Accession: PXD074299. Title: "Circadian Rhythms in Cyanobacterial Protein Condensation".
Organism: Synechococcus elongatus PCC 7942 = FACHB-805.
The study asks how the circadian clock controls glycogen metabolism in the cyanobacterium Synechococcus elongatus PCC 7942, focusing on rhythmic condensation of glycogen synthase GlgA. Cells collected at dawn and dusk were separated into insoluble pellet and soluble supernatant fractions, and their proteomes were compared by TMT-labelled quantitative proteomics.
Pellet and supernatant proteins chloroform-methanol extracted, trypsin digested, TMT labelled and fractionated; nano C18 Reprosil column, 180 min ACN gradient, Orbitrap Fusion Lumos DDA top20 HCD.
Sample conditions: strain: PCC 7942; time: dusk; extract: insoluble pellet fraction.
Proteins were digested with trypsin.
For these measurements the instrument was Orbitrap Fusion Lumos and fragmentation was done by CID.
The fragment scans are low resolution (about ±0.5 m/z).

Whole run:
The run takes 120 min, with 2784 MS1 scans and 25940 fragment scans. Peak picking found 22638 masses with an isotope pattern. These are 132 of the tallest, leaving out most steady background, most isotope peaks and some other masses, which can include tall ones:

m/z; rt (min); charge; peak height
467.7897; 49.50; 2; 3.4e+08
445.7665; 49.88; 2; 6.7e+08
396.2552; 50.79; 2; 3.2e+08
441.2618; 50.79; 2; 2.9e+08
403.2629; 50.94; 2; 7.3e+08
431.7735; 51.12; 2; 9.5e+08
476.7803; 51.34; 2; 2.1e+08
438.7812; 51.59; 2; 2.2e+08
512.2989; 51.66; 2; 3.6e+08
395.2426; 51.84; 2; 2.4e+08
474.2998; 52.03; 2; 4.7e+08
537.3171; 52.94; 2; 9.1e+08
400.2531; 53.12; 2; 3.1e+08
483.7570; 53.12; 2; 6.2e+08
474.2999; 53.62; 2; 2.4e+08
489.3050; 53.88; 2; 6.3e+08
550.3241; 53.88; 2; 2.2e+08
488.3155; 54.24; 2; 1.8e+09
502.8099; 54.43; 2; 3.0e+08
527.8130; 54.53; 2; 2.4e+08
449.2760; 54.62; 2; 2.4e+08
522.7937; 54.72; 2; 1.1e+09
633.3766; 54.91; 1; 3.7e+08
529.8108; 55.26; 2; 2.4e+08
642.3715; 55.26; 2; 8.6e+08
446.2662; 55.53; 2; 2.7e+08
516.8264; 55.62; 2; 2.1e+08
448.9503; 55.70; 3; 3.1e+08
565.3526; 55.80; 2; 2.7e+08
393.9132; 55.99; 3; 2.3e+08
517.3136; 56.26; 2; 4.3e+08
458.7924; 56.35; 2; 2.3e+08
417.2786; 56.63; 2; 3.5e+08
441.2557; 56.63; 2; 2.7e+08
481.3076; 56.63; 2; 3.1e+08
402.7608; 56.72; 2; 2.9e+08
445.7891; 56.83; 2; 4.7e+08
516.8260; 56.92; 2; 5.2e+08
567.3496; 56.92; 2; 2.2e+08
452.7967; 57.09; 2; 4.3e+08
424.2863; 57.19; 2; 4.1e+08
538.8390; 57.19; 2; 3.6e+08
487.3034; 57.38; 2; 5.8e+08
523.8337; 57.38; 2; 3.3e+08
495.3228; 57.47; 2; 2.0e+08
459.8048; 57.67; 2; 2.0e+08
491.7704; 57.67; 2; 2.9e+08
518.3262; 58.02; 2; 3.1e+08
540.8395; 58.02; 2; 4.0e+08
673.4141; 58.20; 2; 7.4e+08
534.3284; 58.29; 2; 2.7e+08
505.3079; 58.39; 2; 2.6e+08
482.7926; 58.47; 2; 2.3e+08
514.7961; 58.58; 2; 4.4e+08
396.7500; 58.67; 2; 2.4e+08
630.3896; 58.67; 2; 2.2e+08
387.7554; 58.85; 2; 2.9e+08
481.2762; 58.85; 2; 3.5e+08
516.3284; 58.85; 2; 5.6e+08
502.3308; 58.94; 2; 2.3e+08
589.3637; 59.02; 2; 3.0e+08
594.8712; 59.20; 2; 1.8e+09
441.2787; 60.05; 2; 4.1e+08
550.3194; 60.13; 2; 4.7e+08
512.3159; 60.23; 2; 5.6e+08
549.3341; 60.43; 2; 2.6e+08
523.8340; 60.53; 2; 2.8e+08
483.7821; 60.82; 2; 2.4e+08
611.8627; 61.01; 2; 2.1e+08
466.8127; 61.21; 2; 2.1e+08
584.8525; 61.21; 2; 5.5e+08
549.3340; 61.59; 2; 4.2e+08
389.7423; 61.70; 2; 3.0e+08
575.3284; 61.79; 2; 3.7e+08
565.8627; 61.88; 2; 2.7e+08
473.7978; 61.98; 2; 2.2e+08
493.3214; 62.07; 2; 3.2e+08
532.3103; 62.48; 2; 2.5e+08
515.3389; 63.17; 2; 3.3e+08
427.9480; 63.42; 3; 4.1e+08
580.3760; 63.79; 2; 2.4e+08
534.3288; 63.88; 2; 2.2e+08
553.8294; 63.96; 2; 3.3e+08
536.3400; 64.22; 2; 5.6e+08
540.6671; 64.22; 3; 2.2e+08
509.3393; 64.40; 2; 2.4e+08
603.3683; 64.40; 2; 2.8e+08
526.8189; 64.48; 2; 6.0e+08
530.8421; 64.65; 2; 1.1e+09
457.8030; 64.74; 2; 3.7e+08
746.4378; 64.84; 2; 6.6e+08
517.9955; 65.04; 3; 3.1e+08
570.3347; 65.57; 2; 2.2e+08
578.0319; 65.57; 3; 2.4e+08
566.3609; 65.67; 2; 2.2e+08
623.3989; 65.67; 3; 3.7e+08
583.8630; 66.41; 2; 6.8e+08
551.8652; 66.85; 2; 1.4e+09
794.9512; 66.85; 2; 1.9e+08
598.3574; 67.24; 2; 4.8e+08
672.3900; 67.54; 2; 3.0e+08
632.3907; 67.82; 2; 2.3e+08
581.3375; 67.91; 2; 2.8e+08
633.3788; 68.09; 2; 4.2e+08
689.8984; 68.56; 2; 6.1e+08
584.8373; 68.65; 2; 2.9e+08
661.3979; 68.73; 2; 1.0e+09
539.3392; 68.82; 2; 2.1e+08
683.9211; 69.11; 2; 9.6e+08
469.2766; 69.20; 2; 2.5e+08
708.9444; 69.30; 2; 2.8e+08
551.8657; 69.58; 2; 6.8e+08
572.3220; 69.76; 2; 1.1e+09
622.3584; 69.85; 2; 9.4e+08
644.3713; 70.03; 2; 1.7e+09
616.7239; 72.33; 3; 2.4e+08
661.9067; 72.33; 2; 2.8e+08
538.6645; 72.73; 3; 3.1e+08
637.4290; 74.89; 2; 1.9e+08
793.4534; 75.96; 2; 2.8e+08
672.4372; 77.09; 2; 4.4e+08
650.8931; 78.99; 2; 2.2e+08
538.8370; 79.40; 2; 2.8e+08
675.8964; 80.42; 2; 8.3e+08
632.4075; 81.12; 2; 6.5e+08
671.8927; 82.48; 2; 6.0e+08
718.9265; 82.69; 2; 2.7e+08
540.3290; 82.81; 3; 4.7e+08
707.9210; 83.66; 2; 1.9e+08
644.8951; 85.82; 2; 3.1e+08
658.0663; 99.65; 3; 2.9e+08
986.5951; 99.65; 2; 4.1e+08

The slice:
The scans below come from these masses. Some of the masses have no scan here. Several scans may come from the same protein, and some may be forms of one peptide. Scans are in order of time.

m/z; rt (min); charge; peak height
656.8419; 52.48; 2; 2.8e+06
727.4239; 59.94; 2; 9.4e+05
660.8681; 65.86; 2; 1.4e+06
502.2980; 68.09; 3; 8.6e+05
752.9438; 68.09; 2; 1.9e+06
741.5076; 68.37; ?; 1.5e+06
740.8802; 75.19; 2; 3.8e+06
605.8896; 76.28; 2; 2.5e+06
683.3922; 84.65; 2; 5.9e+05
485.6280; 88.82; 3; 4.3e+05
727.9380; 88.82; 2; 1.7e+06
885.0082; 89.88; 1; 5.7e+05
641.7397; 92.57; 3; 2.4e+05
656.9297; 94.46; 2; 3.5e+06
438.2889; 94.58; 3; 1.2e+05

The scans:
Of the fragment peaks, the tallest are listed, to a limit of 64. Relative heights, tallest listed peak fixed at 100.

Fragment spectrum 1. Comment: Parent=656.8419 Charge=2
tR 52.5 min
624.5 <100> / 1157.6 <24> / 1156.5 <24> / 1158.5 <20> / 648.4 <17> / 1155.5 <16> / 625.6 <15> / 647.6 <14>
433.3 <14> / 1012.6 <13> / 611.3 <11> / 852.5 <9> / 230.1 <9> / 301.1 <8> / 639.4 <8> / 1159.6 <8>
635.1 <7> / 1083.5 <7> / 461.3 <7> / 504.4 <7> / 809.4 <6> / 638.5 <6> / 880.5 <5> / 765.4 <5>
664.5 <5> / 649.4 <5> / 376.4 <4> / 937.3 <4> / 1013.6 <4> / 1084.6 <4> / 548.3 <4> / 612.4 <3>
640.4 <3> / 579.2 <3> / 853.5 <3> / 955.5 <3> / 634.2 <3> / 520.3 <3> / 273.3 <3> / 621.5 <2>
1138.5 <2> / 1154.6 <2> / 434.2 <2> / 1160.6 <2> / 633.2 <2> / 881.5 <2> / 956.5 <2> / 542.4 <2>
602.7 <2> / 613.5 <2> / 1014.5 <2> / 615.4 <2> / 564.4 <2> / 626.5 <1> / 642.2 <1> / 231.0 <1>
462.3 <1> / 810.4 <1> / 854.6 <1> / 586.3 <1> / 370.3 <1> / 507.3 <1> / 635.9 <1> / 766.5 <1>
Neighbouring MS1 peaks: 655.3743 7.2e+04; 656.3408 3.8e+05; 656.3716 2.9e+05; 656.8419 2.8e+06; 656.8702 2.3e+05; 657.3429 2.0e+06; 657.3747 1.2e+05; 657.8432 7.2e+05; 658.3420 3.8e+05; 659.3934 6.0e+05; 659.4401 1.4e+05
Candidate: [+229.1629]-AC[+57.0215]STC[+57.0215]AGK[+229.1629] [confident, 99%]
From: Ferredoxin-1 (petF, P0A3D2)
Peak labels: 433.3 a2 or y2 | 1012.6 y7 | 852.5 y6 | 301.1 b1 | 461.3 b2 | 504.4 y3 | 809.4 b5 | 880.5 b6 | 765.4 y5 | 664.5 y4 | 649.4 b4 | 376.4 y1 | 937.3 b7 | 1013.6 y7 isotope | 548.3 b3 | 853.5 y6 isotope | 520.3 a3 | 273.3 a1 | 881.5 b6 isotope | 462.3 b2 isotope | 810.4 b5 isotope | 766.5 y5 isotope

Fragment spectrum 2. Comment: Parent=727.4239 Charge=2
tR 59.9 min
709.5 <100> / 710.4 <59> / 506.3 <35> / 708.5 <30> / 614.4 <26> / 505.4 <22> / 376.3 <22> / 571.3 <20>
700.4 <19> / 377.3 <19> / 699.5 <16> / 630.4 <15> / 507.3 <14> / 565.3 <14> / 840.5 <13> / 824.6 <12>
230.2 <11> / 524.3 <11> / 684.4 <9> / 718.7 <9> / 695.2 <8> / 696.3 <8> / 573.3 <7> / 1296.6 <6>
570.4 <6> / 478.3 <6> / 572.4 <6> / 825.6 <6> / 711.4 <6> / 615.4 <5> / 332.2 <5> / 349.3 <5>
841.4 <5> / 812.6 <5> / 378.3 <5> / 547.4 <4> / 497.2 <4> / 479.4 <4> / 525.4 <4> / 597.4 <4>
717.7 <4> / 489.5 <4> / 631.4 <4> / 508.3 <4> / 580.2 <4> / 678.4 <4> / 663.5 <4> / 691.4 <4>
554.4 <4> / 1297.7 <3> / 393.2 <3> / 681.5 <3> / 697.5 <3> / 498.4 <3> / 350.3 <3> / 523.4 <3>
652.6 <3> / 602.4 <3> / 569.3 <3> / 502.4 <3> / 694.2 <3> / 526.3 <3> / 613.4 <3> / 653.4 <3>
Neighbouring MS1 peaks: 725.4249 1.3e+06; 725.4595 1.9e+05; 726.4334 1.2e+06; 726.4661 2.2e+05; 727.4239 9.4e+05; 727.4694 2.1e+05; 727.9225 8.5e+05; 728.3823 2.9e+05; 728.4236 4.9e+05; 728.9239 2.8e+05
Candidate: none found

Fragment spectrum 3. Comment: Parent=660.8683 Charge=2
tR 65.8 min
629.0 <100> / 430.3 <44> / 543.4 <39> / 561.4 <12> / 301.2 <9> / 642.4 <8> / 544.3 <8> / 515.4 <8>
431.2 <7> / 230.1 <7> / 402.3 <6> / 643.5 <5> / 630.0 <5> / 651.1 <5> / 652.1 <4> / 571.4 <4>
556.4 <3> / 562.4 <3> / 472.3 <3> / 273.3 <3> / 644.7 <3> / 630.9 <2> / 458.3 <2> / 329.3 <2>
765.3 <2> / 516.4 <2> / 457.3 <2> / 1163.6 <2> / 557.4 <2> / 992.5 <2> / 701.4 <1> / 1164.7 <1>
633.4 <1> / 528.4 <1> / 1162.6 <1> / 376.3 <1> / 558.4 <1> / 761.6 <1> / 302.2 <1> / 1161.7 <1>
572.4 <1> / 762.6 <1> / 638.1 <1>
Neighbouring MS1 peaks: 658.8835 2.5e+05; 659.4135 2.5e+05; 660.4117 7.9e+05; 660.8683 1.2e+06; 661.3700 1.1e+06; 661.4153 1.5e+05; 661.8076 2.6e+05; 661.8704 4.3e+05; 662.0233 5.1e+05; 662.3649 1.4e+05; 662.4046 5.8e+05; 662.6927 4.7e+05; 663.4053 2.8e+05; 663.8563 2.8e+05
Candidate: [+229.1629]-VQVPAAM[+15.9949]FGR [fairly confident, 90%]
From: D-alanyl-D-alanine dipeptidase (dpdX, Q8GAA2)
Peak labels: 301.2 a1 | 556.4 b3 | 329.3 b1 | 765.3 y7

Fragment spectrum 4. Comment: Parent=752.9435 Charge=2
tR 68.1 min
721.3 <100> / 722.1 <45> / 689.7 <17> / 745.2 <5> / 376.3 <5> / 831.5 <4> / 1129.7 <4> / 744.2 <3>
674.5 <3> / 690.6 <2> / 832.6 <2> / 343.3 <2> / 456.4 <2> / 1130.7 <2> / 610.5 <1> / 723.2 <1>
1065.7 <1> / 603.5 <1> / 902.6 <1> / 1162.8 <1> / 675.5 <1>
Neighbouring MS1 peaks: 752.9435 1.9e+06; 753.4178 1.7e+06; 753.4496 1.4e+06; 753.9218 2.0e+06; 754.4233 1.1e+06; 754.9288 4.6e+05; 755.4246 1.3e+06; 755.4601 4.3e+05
Candidate: [+229.1629]-LLM[+15.9949]APSGVDK[+229.1629] [fairly confident, 90%]
From: Methylthioribulose-1-phosphate dehydratase (mtnB, Q31LP6)
Peak labels: 376.3 y1 | 831.5 y6 | 1129.7 b9 | 744.2 parent-H2O++ | 674.5 b4 | 832.6 y6 isotope | 343.3 b1 | 456.4 b2 | 1130.7 b9 isotope | 675.5 b4 isotope

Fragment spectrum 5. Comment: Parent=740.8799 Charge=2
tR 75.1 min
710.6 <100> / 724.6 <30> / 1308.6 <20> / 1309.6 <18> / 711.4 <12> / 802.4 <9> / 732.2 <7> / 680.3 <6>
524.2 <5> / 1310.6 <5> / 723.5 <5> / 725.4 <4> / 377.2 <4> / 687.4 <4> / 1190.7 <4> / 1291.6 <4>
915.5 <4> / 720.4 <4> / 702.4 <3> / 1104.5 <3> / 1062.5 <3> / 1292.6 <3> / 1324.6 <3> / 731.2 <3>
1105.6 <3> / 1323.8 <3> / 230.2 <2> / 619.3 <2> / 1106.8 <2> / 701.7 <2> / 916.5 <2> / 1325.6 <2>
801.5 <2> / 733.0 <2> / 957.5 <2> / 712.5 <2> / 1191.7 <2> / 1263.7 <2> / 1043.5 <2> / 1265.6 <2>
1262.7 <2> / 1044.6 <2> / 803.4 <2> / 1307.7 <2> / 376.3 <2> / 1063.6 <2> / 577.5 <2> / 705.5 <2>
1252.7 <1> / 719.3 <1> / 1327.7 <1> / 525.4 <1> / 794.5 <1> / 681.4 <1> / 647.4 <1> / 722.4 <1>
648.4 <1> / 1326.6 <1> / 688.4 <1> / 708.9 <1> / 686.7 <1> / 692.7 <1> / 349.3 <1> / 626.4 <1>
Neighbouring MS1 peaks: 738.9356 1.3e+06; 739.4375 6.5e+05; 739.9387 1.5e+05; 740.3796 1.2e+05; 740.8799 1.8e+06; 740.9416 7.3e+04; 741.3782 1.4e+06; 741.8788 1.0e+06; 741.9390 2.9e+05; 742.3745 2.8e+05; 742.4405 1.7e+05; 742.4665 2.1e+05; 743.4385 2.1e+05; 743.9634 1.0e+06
Candidate: unassigned

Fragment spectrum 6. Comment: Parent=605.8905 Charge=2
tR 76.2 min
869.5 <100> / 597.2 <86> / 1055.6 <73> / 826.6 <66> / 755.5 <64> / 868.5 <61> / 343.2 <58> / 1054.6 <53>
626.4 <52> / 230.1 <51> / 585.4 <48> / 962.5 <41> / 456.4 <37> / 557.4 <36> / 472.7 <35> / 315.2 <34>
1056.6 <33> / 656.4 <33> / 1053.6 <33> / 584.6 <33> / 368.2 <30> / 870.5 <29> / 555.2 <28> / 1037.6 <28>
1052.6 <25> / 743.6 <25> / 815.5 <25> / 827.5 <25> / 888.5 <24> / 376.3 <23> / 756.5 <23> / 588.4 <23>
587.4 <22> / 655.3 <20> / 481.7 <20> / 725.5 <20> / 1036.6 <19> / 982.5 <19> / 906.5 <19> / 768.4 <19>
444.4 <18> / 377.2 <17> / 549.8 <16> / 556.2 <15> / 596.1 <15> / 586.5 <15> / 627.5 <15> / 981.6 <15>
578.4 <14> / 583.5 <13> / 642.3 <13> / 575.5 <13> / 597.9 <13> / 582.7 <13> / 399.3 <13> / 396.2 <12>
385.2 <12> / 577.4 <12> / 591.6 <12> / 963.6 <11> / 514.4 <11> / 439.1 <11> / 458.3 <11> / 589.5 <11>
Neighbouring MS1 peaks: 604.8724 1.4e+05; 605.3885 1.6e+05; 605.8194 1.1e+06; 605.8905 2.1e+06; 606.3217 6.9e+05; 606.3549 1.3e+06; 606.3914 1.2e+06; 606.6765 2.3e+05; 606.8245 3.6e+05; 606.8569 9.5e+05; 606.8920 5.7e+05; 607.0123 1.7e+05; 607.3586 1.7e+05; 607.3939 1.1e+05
Candidate: [+229.1629]-IIEGIAPLR [confident, 99%]
From: Rieske domain-containing protein (Synpcc7942_2036, Q31LK3)
Peak labels: 597.2 parent-H2O++ | 826.6 b6 | 755.5 y7 | 868.5 y8 | 343.2 b1 | 626.4 y6 | 585.4 b3 | 456.4 y4 or b2 | 557.4 a3 | 315.2 a1 | 827.5 b6 isotope | 756.5 y7 isotope | 1036.6 b8 | 586.5 b3 isotope | 627.5 y6 isotope | 642.3 b4 | 385.2 y3

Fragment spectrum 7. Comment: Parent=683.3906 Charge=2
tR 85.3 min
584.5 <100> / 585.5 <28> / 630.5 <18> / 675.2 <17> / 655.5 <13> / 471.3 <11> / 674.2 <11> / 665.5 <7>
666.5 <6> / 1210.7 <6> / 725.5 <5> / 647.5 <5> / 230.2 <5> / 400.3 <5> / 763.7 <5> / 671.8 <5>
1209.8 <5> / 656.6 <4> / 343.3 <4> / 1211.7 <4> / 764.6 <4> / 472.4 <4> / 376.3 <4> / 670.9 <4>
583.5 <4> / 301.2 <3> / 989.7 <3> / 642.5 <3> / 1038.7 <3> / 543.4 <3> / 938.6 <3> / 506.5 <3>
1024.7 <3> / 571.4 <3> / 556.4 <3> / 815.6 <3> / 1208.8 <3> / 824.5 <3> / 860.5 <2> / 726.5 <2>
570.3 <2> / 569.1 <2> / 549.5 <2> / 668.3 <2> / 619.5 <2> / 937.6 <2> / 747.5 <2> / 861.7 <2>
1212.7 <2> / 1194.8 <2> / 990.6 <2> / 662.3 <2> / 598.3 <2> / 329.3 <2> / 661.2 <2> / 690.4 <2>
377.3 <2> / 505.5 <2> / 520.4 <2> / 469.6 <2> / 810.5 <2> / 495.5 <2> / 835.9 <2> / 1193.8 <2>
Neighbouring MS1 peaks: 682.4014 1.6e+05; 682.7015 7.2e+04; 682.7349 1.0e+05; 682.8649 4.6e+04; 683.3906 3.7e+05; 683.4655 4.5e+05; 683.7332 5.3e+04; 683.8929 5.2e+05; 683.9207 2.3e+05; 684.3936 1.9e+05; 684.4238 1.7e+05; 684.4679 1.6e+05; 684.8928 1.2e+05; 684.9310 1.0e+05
Candidate: [+229.1629]-FEIALGSFPR [fairly confident, 90%]
From: tRNA uridine(34) hydroxylase (trhO, Q31LZ7)
Peak labels: 675.2 parent-NH3++ | 674.2 parent-H2O++ | 989.7 y9 | 619.5 b3 | 747.5 y7 | 990.6 y9 isotope

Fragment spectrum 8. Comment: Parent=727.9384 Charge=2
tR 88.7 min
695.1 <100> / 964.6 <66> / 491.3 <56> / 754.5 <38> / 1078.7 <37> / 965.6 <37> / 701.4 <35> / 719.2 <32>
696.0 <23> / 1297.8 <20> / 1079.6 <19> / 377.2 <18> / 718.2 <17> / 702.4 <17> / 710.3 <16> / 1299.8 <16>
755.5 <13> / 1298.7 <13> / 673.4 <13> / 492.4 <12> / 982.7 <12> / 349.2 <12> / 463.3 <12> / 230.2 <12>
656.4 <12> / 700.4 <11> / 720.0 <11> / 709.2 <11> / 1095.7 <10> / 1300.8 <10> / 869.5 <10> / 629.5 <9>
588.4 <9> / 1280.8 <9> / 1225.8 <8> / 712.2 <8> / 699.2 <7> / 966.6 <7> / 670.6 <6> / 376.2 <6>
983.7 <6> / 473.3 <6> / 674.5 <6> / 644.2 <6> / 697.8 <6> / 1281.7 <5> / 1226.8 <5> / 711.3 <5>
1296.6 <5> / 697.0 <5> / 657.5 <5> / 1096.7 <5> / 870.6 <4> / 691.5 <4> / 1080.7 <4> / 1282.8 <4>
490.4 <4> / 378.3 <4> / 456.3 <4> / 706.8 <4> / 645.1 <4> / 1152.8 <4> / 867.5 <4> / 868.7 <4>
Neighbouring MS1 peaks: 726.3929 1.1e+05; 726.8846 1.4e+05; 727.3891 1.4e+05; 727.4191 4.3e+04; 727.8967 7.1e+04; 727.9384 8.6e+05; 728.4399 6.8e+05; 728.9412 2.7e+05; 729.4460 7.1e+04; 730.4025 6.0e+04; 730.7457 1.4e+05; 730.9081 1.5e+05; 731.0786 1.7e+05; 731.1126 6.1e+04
Candidate: [+229.1629]-FNPLPALLGQR [confident, 99%]
From: Beta-carotene 15,15'-dioxygenase (Synpcc7942_0196, Q31RU1)
Peak labels: 964.6 y9 | 491.3 b2 | 754.5 y7 | 1078.7 y10 | 965.6 y9 isotope | 701.4 b4 | 719.2 parent-H2O++ | 1079.6 y10 isotope | 377.2 b1 | 702.4 b4 isotope | 755.5 y7 isotope | 673.4 a4 | 492.4 b2 isotope | 982.7 b7 | 349.2 a1 | 463.3 a2 | 1095.7 b8 | 869.5 b6 | 588.4 b3 | 1280.8 b10 | 983.7 b7 isotope | 1281.7 b10 isotope | 1096.7 b8 isotope | 870.6 b6 isotope | 378.3 b1 isotope | 456.3 y4-NH3 | 1152.8 b9 | 867.5 y8

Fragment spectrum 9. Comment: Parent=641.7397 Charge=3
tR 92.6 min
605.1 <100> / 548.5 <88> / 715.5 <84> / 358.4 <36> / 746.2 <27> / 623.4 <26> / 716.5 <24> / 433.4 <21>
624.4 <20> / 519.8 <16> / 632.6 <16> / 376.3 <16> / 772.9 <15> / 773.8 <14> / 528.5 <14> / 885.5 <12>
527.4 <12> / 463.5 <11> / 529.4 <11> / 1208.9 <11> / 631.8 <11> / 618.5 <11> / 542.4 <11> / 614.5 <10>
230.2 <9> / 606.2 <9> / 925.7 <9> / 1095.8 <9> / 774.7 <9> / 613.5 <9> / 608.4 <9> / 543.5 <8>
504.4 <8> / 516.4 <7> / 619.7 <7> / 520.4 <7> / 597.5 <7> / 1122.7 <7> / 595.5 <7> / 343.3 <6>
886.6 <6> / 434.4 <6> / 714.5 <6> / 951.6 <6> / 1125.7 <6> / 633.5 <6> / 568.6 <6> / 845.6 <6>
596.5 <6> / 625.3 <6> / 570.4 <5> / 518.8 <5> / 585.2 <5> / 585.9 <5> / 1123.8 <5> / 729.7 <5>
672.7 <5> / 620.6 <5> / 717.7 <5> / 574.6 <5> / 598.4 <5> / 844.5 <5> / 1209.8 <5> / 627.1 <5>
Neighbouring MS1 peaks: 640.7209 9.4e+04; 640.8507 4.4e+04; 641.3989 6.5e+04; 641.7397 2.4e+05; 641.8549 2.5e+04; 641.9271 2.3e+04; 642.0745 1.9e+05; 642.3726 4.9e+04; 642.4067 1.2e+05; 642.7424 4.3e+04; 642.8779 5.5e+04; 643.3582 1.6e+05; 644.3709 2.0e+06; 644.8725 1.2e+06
Candidate: [+229.1629]-LLAEVGLIGLPNAGK[+229.1629] [confident, 99%]
From: GTPase Obg (obg, Q31PN0)
Peak labels: 605.1 b10++ | 548.5 b9++ | 715.5 y5 | 358.4 y5++ or y1-H2O | 746.2 b13++ | 716.5 y5 isotope | 433.4 y2 | 519.8 b8++ | 376.3 y1 | 885.5 y7 | 527.4 b3 | 463.5 b7++ | 1208.9 b10 | 618.5 y4 | 925.7 b7 | 1095.8 b9 | 504.4 y3 | 343.3 b1 | 886.6 y7 isotope | 434.4 y2 isotope | 585.2 y10++ | 1209.8 b10 isotope

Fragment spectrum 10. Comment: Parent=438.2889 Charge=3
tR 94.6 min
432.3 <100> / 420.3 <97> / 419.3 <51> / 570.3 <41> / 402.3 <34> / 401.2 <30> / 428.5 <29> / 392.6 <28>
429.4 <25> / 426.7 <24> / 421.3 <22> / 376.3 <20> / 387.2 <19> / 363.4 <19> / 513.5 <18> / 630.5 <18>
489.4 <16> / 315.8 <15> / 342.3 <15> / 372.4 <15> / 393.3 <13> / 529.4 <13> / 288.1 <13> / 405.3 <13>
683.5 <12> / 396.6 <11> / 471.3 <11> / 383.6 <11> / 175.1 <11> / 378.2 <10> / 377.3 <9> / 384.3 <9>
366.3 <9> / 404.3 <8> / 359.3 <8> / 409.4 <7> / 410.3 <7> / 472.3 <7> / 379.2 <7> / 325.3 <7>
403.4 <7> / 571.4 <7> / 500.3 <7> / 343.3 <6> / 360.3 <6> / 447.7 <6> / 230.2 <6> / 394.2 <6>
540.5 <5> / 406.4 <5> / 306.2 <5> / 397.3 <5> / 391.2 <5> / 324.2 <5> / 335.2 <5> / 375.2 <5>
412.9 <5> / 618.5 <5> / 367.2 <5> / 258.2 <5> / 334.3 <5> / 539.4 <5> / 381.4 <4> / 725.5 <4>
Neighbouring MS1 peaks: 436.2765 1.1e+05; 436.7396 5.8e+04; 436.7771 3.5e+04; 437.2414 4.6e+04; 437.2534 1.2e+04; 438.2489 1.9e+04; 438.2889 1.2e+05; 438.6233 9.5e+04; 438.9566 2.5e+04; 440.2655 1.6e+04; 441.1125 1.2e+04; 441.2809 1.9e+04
Candidate: [+229.1629]-IGAVLTQILR [confident, 99%]
From: 2-hydroxyacid dehydrogenase-like (Synpcc7942_1347, Q31NJ2)
Peak labels: 432.3 parent-H2O+++ | 570.3 b4 or b9++ | 401.2 y3 | 392.6 b6++ | 513.5 b8++ | 630.5 y5 | 315.8 y5++ | 342.3 b5++ | 372.4 y6++ or a2 | 529.4 y4 | 288.1 y2 | 683.5 b5 | 471.3 b3 | 175.1 y1

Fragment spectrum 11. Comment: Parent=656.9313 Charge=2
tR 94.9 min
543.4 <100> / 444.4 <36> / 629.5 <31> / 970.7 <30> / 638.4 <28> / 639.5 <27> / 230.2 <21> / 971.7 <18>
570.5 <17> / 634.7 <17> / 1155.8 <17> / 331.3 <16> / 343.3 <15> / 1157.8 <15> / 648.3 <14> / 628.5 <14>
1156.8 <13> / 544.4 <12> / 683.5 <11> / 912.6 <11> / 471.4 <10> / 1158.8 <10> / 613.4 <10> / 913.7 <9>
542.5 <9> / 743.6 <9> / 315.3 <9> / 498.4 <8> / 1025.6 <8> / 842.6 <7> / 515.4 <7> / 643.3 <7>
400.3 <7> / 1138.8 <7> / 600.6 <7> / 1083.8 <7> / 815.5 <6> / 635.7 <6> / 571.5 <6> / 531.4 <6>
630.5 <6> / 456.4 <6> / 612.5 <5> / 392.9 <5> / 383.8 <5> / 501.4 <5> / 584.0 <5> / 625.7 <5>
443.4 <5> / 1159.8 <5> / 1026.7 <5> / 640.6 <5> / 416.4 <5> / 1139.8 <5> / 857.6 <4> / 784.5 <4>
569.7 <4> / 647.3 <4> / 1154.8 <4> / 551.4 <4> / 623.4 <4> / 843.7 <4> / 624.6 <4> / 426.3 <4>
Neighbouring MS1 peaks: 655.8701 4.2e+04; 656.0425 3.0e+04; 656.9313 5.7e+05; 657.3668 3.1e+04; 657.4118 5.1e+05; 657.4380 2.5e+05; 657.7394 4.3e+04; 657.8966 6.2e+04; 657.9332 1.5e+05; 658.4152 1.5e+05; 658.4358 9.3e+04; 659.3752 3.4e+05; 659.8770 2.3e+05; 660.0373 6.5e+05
Candidate: [+229.1629]-IGAVLTQILR [confident, 99%]
From: 2-hydroxyacid dehydrogenase-like (Synpcc7942_1347, Q31NJ2)
Peak labels: 970.7 y9 | 971.7 y9 isotope | 570.5 b4 | 343.3 b1 | 648.3 parent-H2O++ | 683.5 b5 | 912.6 b7 | 471.4 b3 | 613.4 y5-NH3 | 913.7 y8 | 542.5 a4 | 743.6 y6 | 315.3 a1 | 1025.6 b8 | 842.6 y7 | 400.3 b2 | 1138.8 b9 | 571.5 b4 isotope | 612.5 y5-H2O | 443.4 a3 | 1026.7 b8 isotope | 1139.8 b9 isotope | 784.5 b6 | 843.7 y7 isotope

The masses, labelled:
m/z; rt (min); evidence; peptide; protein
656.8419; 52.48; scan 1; [+229.1629]-AC[+57.0215]STC[+57.0215]AGK[+229.1629]; petF
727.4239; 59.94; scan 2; not assigned; -
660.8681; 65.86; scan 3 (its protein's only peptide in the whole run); [+229.1629]-VQVPAAM[+15.9949]FGR; dpdX (rests on one peptide)
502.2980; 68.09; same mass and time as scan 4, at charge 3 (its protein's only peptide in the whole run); [+229.1629]-LLM[+15.9949]APSGVDK[+229.1629]; mtnB (rests on one peptide)
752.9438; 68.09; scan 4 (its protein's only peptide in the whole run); [+229.1629]-LLM[+15.9949]APSGVDK[+229.1629]; mtnB (rests on one peptide)
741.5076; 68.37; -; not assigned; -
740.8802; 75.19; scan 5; not assigned; -
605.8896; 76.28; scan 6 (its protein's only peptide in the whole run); [+229.1629]-IIEGIAPLR; Rieske domain-containing protein (Q31LK3) (rests on one peptide)
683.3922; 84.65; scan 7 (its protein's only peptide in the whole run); [+229.1629]-FEIALGSFPR; trhO (rests on one peptide)
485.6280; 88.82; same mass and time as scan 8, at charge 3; [+229.1629]-FNPLPALLGQR; Beta-carotene 15,15'-dioxygenase (Q31RU1)
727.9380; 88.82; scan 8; [+229.1629]-FNPLPALLGQR; Beta-carotene 15,15'-dioxygenase (Q31RU1)
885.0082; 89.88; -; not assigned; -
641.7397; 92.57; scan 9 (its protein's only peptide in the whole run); [+229.1629]-LLAEVGLIGLPNAGK[+229.1629]; obg (rests on one peptide)
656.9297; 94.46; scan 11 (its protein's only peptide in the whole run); [+229.1629]-IGAVLTQILR; 2-hydroxyacid dehydrogenase-like (Q31NJ2) (rests on one peptide)
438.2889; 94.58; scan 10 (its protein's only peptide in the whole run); [+229.1629]-IGAVLTQILR; 2-hydroxyacid dehydrogenase-like (Q31NJ2) (rests on one peptide)